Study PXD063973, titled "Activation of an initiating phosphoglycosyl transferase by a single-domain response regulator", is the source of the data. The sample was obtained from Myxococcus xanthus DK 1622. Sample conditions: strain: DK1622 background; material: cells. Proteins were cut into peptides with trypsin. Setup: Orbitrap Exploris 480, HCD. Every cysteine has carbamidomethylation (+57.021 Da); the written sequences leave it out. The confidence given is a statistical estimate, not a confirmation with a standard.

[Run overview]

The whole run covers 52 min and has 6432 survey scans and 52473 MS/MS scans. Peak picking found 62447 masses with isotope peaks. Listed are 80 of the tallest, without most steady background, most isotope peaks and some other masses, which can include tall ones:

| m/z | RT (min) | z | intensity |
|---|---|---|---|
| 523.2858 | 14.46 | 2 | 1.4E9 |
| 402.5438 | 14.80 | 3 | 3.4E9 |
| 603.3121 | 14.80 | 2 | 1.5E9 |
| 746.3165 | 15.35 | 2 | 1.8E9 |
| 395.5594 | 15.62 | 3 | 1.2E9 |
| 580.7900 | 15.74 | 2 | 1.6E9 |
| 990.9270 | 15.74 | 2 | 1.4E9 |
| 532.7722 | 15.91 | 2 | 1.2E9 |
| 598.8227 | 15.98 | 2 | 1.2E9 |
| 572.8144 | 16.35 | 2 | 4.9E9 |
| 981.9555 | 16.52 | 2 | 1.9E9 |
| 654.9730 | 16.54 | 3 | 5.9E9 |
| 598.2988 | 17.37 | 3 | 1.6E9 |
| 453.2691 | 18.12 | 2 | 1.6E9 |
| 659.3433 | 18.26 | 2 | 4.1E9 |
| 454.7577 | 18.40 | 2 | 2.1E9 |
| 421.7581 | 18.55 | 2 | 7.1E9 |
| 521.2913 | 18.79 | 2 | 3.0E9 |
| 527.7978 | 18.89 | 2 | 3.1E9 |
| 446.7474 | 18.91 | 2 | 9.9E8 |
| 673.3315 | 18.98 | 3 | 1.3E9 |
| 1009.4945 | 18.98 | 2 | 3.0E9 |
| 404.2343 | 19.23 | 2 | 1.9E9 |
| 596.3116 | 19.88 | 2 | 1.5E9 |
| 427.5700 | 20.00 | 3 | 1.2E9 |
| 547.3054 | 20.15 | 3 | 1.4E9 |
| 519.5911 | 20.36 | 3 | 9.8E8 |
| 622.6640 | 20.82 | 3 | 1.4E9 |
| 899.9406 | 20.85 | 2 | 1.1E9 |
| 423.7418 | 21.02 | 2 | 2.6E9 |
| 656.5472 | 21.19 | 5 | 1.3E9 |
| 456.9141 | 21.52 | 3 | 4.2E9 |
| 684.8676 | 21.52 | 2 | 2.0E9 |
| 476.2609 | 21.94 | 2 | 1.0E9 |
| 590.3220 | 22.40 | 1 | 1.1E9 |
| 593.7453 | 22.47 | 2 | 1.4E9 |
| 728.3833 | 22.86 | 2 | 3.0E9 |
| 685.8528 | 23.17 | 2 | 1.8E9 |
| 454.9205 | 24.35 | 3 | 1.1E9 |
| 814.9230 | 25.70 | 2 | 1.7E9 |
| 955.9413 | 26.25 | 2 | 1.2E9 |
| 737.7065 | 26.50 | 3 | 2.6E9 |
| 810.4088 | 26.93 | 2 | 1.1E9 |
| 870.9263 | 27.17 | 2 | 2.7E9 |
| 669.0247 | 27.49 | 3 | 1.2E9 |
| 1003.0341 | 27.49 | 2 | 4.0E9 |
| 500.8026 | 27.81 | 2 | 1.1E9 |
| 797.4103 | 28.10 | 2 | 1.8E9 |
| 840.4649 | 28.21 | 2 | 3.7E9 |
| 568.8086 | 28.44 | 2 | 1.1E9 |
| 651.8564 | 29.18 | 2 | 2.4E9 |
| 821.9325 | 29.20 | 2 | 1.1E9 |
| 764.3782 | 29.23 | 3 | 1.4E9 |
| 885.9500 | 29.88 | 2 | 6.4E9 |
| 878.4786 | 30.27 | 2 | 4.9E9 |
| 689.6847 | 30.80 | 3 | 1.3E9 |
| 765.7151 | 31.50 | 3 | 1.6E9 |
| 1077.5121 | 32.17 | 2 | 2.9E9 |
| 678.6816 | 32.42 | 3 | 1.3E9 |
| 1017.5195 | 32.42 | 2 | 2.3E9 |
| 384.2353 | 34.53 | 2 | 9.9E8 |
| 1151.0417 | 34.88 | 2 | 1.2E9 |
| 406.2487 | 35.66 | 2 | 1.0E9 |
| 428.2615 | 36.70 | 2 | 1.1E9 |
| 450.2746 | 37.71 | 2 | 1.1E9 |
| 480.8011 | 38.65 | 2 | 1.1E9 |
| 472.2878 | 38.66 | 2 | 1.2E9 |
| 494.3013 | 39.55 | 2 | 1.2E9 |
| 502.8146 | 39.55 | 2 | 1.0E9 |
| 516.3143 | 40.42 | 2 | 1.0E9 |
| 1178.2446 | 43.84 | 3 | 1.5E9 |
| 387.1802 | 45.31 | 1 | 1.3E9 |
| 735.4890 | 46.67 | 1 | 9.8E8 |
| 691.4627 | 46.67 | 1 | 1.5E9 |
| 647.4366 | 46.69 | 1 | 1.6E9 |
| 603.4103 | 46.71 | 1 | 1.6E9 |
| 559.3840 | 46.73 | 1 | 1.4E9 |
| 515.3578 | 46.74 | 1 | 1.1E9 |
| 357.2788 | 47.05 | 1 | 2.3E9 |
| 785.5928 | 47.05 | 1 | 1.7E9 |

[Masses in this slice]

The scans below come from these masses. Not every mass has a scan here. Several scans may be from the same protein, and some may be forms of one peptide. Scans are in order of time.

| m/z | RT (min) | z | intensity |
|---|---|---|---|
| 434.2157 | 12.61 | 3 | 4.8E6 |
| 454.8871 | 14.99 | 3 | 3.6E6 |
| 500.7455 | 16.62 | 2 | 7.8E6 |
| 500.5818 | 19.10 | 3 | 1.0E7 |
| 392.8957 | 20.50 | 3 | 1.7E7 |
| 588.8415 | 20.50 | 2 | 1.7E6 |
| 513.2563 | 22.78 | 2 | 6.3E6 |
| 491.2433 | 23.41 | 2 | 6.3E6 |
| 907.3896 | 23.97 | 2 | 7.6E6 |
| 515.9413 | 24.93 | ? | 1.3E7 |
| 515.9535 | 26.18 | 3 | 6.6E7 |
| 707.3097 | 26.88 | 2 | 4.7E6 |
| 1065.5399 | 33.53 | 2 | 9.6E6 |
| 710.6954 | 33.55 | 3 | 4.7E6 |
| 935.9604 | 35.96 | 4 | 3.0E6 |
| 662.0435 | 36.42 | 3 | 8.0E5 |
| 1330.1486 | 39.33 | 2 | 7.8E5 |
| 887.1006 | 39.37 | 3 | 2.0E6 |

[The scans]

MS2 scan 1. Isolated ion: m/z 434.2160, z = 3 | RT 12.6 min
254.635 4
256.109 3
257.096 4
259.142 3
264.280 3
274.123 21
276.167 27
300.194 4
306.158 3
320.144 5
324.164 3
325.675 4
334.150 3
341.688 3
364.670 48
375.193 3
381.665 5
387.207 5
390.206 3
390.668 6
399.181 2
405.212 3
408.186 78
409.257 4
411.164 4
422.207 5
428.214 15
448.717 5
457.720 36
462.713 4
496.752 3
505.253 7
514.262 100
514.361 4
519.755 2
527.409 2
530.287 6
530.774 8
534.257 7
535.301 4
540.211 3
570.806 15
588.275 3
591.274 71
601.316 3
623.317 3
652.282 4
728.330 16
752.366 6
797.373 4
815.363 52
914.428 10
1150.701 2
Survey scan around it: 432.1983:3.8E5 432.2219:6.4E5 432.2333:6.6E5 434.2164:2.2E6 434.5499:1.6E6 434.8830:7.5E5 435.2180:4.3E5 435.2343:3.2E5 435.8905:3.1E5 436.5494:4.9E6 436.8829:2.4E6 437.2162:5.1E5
Assigned peaks:
y2+	276.167
y3+	405.212
y4+	534.257
y5+	591.274
y6+	728.330
y6++	364.670
y7+	815.363
y7++	408.186
y8+	914.428
y8++	457.720
y9++	514.262
y10++	570.806
b2+	274.123
b3+	387.207
b8++	448.717
y2-NH3+	259.142
y7-H2O++	399.181
y9-H2O++	505.253
b2-H2O+	256.109
b7-H2O++	375.193
precursor-H2O+++	428.214
internal-LVS	300.194
internal-VSH-H2O	306.158
internal-VSH	324.164
internal-SHGE	411.164
Putative IDs:
* CILVSHGEETR | 99%

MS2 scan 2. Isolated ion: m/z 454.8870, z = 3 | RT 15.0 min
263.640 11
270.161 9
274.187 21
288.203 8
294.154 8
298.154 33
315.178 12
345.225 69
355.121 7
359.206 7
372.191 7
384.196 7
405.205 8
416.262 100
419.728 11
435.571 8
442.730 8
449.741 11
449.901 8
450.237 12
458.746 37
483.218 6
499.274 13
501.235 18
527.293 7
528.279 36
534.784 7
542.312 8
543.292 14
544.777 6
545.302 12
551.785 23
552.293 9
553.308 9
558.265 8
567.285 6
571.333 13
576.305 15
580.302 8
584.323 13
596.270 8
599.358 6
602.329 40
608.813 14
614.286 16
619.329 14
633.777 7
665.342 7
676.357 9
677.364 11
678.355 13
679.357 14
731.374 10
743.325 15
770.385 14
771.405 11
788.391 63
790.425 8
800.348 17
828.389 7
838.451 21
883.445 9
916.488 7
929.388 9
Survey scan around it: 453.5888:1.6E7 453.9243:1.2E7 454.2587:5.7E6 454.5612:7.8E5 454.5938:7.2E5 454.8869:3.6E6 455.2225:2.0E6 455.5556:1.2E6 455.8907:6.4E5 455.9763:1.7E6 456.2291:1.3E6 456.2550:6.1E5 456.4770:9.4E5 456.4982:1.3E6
Assigned peaks:
y3+	345.225
y4+	416.262
y5+	545.302
y6+	602.329
y7+	731.374
y8+	788.391
y9+	916.488
y9++	458.746
y10++	551.785
y5-H2O+	527.293
y5-NH3+	528.279
y6-H2O+	584.323
y8-H2O+	770.385
y9-H2O++	449.741
y9-NH3++	450.237
b6-H2O+	743.325
b7-H2O+	800.348
b8-H2O+	929.388
internal-KGEG	372.191
Putative IDs:
* EMWKGEGEAVAR | 99%

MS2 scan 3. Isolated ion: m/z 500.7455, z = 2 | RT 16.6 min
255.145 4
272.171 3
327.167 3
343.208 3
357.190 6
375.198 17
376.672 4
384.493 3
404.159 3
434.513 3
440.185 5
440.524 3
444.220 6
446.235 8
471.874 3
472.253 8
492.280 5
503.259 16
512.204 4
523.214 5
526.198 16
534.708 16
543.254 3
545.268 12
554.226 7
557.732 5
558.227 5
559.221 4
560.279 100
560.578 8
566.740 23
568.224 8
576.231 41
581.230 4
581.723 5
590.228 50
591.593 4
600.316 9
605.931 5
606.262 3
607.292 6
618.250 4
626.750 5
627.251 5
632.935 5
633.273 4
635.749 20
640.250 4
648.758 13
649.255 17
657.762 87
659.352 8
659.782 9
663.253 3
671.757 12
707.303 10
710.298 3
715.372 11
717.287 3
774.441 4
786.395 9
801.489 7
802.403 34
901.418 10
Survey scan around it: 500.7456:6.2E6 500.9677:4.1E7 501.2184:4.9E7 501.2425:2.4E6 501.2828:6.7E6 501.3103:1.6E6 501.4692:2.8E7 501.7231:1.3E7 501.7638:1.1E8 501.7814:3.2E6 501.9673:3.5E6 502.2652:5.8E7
Assigned peaks:
y2+	272.171
y3+	343.208
y4+	472.253
y5+	600.316
y6+	786.395
y7+	901.418
y2-NH3+	255.145
b4-NH3+	512.204
Putative IDs:
* VDWQEAPR | 90%

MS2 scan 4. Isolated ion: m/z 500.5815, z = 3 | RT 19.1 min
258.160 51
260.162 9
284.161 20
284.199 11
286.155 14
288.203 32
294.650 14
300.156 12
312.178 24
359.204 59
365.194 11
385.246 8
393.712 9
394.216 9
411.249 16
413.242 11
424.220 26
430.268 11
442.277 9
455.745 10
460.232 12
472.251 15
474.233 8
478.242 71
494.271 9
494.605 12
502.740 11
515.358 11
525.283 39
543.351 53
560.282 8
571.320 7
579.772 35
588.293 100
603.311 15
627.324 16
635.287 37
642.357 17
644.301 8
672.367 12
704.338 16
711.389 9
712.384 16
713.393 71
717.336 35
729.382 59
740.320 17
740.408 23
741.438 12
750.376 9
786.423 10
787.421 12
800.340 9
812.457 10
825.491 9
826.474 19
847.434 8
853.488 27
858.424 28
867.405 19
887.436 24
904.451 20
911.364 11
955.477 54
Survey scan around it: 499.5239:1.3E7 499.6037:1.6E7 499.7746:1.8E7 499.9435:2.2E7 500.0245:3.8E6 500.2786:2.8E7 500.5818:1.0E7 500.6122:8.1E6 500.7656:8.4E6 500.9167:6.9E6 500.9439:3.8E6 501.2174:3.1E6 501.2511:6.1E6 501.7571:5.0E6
Assigned peaks:
y3+	359.204
y4+	474.233
y6+	704.338
y7+	867.405
y8++	502.740
y10++	579.772
y11++	644.301
y11-H2O++	635.287
precursor++	750.376
Putative IDs:
* LVEPGHYMVDPSR | 90%
Probably co-isolated: KLSTLPEGFNVHR/3 at m/z 499.94, with y2+ 312.178, y3+ 411.249, b4+ 430.268, b5+ 543.351, y6+ 729.382, b8+ 826.474, y7+ 858.424, y8+ 955.477

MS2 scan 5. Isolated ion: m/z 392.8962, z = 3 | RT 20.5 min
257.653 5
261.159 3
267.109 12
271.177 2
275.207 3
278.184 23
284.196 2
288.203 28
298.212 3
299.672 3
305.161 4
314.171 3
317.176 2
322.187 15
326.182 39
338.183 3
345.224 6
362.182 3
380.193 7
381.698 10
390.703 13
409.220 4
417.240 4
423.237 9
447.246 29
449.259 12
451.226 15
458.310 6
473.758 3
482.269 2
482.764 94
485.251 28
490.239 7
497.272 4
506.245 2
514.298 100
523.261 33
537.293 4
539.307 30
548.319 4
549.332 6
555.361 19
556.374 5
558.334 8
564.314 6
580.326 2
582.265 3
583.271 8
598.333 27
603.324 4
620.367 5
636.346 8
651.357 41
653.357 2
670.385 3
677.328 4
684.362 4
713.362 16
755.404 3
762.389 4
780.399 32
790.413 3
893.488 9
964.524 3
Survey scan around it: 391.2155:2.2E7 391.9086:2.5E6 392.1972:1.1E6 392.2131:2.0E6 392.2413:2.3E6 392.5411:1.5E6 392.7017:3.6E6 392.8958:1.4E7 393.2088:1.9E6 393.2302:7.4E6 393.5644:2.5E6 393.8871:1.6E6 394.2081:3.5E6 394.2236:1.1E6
Assigned peaks:
y2+	288.203
y4+	514.298
y4++	257.653
y5+	651.357
y5++	326.182
y6+	780.399
y6++	390.703
y7+	893.488
y7++	447.246
y8+	964.524
y8++	482.764
y9++	539.307
b3+	284.196
y2-NH3+	271.177
y4-NH3+	497.272
y5-H2O++	317.176
y6-H2O+	762.389
y6-H2O++	381.698
y8-H2O++	473.758
internal-EH	267.109
internal-LAL	298.212
internal-ALE	314.171
internal-LEH-H2O	362.182
internal-LEH	380.193
Putative IDs:
* VLALEHPELR | 99%

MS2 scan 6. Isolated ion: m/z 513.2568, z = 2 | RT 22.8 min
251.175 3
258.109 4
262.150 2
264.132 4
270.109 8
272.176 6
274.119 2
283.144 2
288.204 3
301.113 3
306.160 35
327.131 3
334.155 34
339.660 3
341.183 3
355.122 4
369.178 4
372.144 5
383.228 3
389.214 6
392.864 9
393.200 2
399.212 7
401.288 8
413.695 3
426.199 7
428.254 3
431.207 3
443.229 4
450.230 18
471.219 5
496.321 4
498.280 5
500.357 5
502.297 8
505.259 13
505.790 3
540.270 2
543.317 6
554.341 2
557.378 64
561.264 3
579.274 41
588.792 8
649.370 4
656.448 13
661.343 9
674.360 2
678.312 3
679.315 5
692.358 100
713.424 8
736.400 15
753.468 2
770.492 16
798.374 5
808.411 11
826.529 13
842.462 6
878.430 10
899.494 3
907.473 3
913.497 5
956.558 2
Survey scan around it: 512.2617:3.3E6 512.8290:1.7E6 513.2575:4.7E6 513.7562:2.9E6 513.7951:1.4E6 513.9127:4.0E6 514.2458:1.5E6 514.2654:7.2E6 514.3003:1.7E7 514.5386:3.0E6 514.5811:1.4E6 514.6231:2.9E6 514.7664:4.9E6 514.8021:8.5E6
Assigned peaks:
y4+	450.230
y5+	579.274
y6+	692.358
y7+	878.430
b2+	334.155
y5-H2O+	561.264
y7-NH3++	431.207
a2+	306.160
Putative IDs:
* FWIESSTR | 99%
Probably co-isolated: EAYPGDVFYVHSR/3 at m/z 513.91, with y2+ 262.150, y3+ 399.212, y4+ 498.280, y5+ 661.343, y6+ 808.411

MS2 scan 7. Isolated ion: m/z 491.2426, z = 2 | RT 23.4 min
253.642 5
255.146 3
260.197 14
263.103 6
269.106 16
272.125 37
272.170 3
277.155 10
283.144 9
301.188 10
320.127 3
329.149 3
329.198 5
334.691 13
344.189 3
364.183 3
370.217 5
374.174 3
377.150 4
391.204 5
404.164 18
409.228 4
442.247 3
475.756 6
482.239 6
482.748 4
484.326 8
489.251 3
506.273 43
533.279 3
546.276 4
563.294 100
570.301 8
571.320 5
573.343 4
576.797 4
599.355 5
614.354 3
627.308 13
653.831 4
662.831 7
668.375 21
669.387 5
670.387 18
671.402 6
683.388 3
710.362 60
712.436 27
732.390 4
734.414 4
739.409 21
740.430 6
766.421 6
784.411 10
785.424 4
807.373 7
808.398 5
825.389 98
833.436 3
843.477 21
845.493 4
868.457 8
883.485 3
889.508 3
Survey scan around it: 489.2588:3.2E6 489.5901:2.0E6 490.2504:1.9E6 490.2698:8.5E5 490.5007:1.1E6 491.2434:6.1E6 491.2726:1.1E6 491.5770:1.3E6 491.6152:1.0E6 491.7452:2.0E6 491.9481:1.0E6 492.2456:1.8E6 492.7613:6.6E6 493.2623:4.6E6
Assigned peaks:
y4+	506.273
y4++	253.642
y5+	563.294
y6+	710.362
y7+	825.389
b3+	272.125
b8+	807.373
y3-H2O+	391.204
y4-NH3+	489.251
precursor-H2O++	482.239
internal-DF	263.103
internal-DFG	320.127
Putative IDs:
* GVDFGPSFR | 99%

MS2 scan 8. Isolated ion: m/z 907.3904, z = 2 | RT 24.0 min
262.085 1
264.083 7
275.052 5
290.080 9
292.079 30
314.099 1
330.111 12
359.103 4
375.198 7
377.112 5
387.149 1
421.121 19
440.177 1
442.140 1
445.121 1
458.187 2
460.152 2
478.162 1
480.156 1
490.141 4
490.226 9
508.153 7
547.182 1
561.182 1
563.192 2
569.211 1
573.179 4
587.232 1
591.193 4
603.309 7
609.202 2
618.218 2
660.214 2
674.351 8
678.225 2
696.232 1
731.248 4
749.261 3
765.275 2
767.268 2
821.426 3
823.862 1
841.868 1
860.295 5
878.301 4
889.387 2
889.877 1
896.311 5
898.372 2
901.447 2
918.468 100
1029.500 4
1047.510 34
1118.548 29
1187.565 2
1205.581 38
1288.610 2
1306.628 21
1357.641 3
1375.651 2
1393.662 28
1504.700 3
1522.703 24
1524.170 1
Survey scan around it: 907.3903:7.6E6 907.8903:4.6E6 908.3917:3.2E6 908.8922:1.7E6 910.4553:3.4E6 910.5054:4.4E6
Assigned peaks:
y3+	375.198
y4+	490.226
y5+	603.309
y6+	674.351
y8+	918.468
y9+	1047.510
y10+	1118.548
y11+	1205.581
y12+	1306.628
y13+	1393.662
y14+	1522.703
y15++	841.868
b2+	292.079
b3+	421.121
b4+	508.153
b5+	609.202
b6+	696.232
b7+	767.268
b8+	896.311
y8-NH3+	901.447
y9-H2O+	1029.500
y11-H2O+	1187.565
y12-H2O+	1288.610
y13-H2O+	1375.651
y14-H2O+	1504.700
b4-H2O+	490.141
b5-H2O+	591.193
b6-H2O+	678.225
b7-H2O+	749.261
b8-H2O+	878.301
a2+	264.083
a4+	480.156
internal-CE-CO	262.085
internal-CE	290.080
internal-CES-H2O	359.103
internal-CES	377.112
internal-CEST	478.162
Putative IDs:
* MCESTSAEPFALDEAR | 99%

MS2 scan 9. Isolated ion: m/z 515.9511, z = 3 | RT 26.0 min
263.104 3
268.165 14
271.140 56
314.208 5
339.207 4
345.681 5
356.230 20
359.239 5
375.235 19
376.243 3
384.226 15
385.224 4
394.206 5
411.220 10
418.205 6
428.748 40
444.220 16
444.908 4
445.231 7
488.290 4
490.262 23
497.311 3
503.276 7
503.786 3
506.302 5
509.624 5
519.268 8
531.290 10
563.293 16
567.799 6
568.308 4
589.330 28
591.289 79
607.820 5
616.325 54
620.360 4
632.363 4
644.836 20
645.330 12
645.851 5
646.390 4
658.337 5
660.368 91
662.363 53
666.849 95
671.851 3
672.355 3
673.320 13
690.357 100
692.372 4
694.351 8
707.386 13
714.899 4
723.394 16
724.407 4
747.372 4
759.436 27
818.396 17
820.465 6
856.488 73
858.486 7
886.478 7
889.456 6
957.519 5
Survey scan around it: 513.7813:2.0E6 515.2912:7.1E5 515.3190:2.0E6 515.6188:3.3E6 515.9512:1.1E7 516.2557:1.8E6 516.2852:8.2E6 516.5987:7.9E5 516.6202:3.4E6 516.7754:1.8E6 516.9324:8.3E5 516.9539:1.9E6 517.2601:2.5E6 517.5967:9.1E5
Assigned peaks:
y3+	375.235
y4+	490.262
y5+	589.330
y6+	660.368
y7+	759.436
y8+	856.488
y8++	428.748
y12+++	444.908
b4+	444.220
b5+	591.289
b6+	690.357
b6++	345.681
b7++	394.206
b8+	886.478
b9+	957.519
a5+	563.293
a6+	662.363
a8+	858.486
internal-PVA	268.165
Putative IDs:
* RGETFVPVAVDSLR | 99%

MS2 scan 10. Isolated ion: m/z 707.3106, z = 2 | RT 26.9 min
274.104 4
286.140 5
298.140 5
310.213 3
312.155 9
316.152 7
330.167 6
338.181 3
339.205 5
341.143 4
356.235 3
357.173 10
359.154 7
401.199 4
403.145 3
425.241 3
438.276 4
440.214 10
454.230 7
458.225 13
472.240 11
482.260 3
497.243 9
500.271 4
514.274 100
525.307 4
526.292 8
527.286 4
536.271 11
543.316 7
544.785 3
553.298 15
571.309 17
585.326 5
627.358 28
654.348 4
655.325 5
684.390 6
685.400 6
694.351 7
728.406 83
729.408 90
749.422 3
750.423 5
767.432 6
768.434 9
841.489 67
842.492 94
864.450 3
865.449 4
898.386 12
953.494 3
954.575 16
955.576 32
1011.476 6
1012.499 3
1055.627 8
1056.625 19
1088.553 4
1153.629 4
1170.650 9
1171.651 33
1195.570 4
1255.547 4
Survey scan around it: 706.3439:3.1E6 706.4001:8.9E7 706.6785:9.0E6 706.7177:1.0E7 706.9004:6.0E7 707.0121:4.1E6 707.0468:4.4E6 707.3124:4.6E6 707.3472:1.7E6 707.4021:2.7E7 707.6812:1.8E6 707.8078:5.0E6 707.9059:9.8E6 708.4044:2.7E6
Assigned peaks:
y2+	338.181
y6+	898.386
y7+	1011.476
y9+	1255.547
b3+	274.104
b4+	403.145
Putative IDs:
* SADEIDQWMYR | 90%
Probably co-isolated: AAVDTLITIPNQR/2 at m/z 706.40, with b5+ 458.225, y4+ 514.274, b6+ 571.309, y5+ 627.358, b7+ 684.390, y6+ 728.406, y7+ 841.489, y8+ 954.575, y9+ 1055.627, y10+ 1170.650

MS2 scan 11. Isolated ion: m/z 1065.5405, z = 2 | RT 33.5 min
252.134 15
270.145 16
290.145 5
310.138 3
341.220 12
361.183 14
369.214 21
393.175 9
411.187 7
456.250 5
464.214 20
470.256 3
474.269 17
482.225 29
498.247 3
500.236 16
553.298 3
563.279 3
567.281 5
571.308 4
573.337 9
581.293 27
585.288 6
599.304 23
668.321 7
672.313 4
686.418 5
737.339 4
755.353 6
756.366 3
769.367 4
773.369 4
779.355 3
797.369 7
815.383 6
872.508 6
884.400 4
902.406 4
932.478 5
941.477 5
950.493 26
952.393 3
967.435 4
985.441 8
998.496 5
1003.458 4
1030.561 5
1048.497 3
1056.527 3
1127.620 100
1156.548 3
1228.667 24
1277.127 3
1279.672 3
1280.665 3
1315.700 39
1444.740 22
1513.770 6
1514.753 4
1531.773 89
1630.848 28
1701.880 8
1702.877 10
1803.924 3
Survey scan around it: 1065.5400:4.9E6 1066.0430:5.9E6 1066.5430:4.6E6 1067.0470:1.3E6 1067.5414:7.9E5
Assigned peaks:
y2+	290.145
y3+	361.183
y4+	474.269
y5+	573.337
y6+	686.418
y9+	1030.561
y10+	1127.620
y11+	1228.667
y12+	1315.700
y13+	1444.740
y14+	1531.773
y15+	1630.848
y16+	1701.880
y18++	950.493
b5+	500.236
b6+	599.304
b8+	815.383
b9+	902.406
b10+	1003.458
y14-H2O+	1513.770
y14-NH3+	1514.753
b3-H2O+	310.138
b4-H2O+	411.187
b5-H2O+	482.225
b6-H2O+	581.293
b7-H2O+	668.321
b8-H2O+	797.369
b9-H2O+	884.400
b10-H2O+	985.441
a6+	571.308
precursor-H2O++	1056.527
internal-PTA-H2O	252.134
internal-PTA	270.145
internal-PTAV	369.214
internal-PTAVSE	585.288
y16+ isotope	1702.877
Putative IDs:
* ETPTAVSESTPGTWLVLADR | 99%

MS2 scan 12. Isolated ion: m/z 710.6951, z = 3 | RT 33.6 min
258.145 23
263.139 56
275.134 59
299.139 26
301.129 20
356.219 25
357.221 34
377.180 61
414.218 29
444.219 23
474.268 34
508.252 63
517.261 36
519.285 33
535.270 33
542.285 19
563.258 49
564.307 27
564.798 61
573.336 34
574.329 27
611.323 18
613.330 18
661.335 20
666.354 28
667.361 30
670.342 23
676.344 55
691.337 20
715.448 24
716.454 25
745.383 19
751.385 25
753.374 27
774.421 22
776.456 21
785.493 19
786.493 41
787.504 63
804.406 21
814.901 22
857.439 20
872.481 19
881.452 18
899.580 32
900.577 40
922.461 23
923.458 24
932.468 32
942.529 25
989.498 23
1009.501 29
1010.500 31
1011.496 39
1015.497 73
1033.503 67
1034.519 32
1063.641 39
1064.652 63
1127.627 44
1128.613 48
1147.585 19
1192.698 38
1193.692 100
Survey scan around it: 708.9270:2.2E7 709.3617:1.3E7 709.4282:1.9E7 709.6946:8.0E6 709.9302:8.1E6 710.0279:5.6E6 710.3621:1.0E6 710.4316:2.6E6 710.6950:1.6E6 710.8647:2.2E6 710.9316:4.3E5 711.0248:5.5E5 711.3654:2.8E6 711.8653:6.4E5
The same neutral mass as scan 11, in a different charge state and at about the same time. The peaks in common include that scan's y4+, y5+ and y10+.
Assigned peaks:
y4+	474.268
y5+	573.336
y10+	1127.627
y10++	564.307
Putative IDs:
* ETPTAVSESTPGTWLVLADR | 60%

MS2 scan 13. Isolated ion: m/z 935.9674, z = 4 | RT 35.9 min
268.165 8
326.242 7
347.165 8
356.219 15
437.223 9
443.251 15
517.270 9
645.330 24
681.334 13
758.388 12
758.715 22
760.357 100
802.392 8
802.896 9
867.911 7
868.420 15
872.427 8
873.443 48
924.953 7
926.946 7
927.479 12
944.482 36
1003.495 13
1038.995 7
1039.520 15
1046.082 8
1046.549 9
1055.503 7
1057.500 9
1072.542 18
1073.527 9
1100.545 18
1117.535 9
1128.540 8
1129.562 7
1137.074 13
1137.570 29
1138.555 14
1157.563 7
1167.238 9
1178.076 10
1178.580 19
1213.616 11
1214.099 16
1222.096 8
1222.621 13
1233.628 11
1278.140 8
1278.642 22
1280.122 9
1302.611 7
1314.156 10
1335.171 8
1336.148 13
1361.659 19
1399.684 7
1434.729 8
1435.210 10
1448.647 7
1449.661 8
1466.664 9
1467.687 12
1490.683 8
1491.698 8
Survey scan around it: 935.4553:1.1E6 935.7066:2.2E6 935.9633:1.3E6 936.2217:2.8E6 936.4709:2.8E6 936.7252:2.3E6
Assigned peaks:
y3+	347.165
y5+	517.270
y7+	645.330
y8+	760.357
y9+	873.443
y9++	437.223
y10+	944.482
y11+	1072.542
b3+	356.219
b4+	443.251
b11+	1128.540
b24++	1278.642
b25++	1335.171
b27++	1434.729
y11-NH3+	1055.503
y14-NH3+	1399.684
Putative IDs:
* LELSPSVAAEMTAHQLHPALLDACLQAIN(+0.98)GAGLGDR | 90%

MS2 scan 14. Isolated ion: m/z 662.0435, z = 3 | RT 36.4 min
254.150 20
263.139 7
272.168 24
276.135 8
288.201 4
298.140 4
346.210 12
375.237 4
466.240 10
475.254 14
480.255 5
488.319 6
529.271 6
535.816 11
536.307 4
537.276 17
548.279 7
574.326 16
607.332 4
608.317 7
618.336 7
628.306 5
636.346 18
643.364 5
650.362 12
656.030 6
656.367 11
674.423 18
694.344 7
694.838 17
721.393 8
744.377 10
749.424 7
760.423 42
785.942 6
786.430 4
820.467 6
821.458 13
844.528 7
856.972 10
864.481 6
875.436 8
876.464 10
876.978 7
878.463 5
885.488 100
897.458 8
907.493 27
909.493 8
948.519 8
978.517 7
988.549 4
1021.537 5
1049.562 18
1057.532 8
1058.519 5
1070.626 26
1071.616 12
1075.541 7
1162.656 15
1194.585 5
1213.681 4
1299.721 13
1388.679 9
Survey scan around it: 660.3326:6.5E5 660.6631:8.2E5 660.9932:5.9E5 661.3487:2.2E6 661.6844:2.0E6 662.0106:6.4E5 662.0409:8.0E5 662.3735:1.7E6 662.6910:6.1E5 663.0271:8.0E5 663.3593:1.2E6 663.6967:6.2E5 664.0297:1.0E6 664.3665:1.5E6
Assigned peaks:
y4+	466.240
y5+	537.276
y6+	636.346
y7+	749.424
y8+	820.467
y9+	948.519
y10+	1049.562
y11+	1162.656
y12+	1299.721
y12++	650.362
y15++	785.942
y16++	821.458
y17++	856.972
y18++	885.488
b13++	618.336
y18-H2O++	876.464
y18-NH3++	876.978
b3-H2O+	254.150
precursor-H2O+++	656.030
precursor-NH3+++	656.367
internal-HLTQ	480.255
Putative IDs:
* TLGAASALHLTQALVASGFR | 90%
Probably co-isolated: GTIFQLGADTAFVSVEGAAK/3 at m/z 661.35, with y4+ 346.210, y5+ 475.254, y8+ 760.423, y9+ 907.493, b11+ 1075.541

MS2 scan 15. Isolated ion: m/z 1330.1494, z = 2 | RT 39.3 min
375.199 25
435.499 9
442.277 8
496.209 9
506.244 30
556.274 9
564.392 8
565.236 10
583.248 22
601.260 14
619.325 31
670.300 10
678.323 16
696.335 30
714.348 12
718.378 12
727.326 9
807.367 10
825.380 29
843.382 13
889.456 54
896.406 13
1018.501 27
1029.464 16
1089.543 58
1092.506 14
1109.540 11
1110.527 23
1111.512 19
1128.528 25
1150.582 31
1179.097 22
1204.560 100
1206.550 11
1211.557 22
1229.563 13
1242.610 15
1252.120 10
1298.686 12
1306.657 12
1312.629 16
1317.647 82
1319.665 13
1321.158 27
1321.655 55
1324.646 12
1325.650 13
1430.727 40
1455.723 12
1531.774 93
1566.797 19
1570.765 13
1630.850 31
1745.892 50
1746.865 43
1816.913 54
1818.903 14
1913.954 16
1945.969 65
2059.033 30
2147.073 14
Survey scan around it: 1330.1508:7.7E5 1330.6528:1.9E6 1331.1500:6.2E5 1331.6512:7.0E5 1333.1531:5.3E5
Assigned peaks:
y3+	375.199
y4+	506.244
y5+	619.325
y6+	718.378
y8+	889.456
y9+	1018.501
y10+	1089.543
y11+	1204.560
y12+	1317.647
y13+	1430.727
y14+	1531.774
y15+	1630.850
y16+	1745.892
y17+	1816.913
y18+	1945.969
y19+	2059.033
y22++	1150.582
y23++	1179.097
b8+	601.260
b9+	714.348
b10+	843.382
b12+	1029.464
b13+	1128.528
b14+	1229.563
b16+	1455.723
b17+	1570.765
y25-NH3++	1242.610
b7-H2O+	496.209
b8-H2O+	583.248
b9-H2O+	696.335
b10-H2O+	825.380
b11-H2O+	896.406
b13-H2O+	1110.527
b14-H2O+	1211.557
b15-H2O+	1324.646
precursor-H2O++	1321.158
precursor-NH3++	1321.655
b15-H2O+ isotope	1325.650
Putative IDs:
* GTGSGPGSIEADVTLLDAEGNVLMEAR | 99%

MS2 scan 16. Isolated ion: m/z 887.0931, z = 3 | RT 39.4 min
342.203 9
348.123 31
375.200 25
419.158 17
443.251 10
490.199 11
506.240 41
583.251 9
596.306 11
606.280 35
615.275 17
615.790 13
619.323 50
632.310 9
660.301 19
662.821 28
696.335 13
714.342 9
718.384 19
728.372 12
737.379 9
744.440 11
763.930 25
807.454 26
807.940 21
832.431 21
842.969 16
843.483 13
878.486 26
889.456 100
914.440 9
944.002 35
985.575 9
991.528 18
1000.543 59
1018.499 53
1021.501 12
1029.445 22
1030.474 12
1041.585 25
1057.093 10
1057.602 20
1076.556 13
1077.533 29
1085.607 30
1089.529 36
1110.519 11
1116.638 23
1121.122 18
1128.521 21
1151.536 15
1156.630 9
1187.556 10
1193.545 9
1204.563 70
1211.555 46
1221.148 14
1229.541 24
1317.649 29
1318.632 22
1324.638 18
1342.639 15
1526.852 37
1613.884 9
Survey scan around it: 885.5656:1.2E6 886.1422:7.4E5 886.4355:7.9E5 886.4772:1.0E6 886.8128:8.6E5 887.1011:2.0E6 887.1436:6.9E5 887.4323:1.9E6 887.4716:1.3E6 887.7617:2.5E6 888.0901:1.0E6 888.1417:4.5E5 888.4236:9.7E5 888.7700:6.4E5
The same neutral mass as scan 15, in a different charge state and at about the same time. The peaks in common include that scan's y4+, y5+, y6+, y8+, y9+, y10+, y11+ and y12+.
Assigned peaks:
y3+	375.200
y4+	506.240
y5+	619.323
y6+	718.384
y7+	832.431
y8+	889.456
y9+	1018.499
y10+	1089.529
y11+	1204.563
y12+	1317.649
b9+	714.342
b12+	1029.445
b13+	1128.521
b15+	1342.639
y11-NH3+	1187.556
y19-NH3++	1021.501
b8-H2O+	583.251
b9-H2O+	696.335
b13-H2O+	1110.519
b14-H2O+	1211.555
b15-H2O+	1324.638
internal-LLD	342.203
internal-TLLD	443.251
Putative IDs:
* GTGSGPGSIEADVTLLDAEGNVLMEAR | 90%

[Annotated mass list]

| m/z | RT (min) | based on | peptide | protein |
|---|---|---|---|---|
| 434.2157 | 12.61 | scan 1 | CILVSHGEETR | Polyketide synthase (Q1D3S7) |
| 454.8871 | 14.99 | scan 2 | EMWKGEGEAVAR | Polyketide synthase (Q1D3S7) |
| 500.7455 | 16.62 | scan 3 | VDWQEAPR | Polyketide synthase (Q1D3S7) |
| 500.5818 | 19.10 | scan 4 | LVEPGHYMVDPSR | Polyketide synthase (Q1D3S7) |
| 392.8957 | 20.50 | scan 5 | VLALEHPELR | Polyketide synthase (Q1D3S7) |
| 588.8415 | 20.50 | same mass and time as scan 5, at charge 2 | VLALEHPELR | Polyketide synthase (Q1D3S7) |
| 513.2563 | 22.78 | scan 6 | FWIESSTR | Polyketide synthase (Q1D3S7) |
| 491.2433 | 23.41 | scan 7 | GVDFGPSFR | Polyketide synthase (Q1D3S7) |
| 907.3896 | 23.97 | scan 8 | MCESTSAEPFALDEAR | Polyketide synthase (Q1D3S7) |
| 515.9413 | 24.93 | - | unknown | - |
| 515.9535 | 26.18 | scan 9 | RGETFVPVAVDSLR | Polyketide synthase (Q1D3S7) |
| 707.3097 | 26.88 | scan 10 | SADEIDQWMYR | Polyketide synthase (Q1D3S7) |
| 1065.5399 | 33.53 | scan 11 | ETPTAVSESTPGTWLVLADR | Polyketide synthase (Q1D3S7) |
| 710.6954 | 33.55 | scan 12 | ETPTAVSESTPGTWLVLADR (uncertain) | Polyketide synthase (Q1D3S7), if the peptide is right |
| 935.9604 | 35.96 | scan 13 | LELSPSVAAEMTAHQLHPALLDACLQAIN(+0.98)GAGLGDR | Polyketide synthase (Q1D3S7) |
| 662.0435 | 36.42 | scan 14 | TLGAASALHLTQALVASGFR | Polyketide synthase (Q1D3S7) |
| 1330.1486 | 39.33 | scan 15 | GTGSGPGSIEADVTLLDAEGNVLMEAR | Polyketide synthase (Q1D3S7) |
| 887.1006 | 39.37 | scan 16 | GTGSGPGSIEADVTLLDAEGNVLMEAR | Polyketide synthase (Q1D3S7) |

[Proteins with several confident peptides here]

- Scans 1, 2, 3, 4, 5, 6, 7, 8, 9, 10, 11, 13, 14, 15 and 16: 14 peptides of Polyketide synthase (MXAN_4528, Q1D3S7). These scans cover residues 911-918, 1047-1062, 1082-1090, 1094-1155, 1173-1199, 1213-1251, 1269-1292, 1337-1356 and 1391-1400 of its 1857 residues. Scan 12 may belong here too.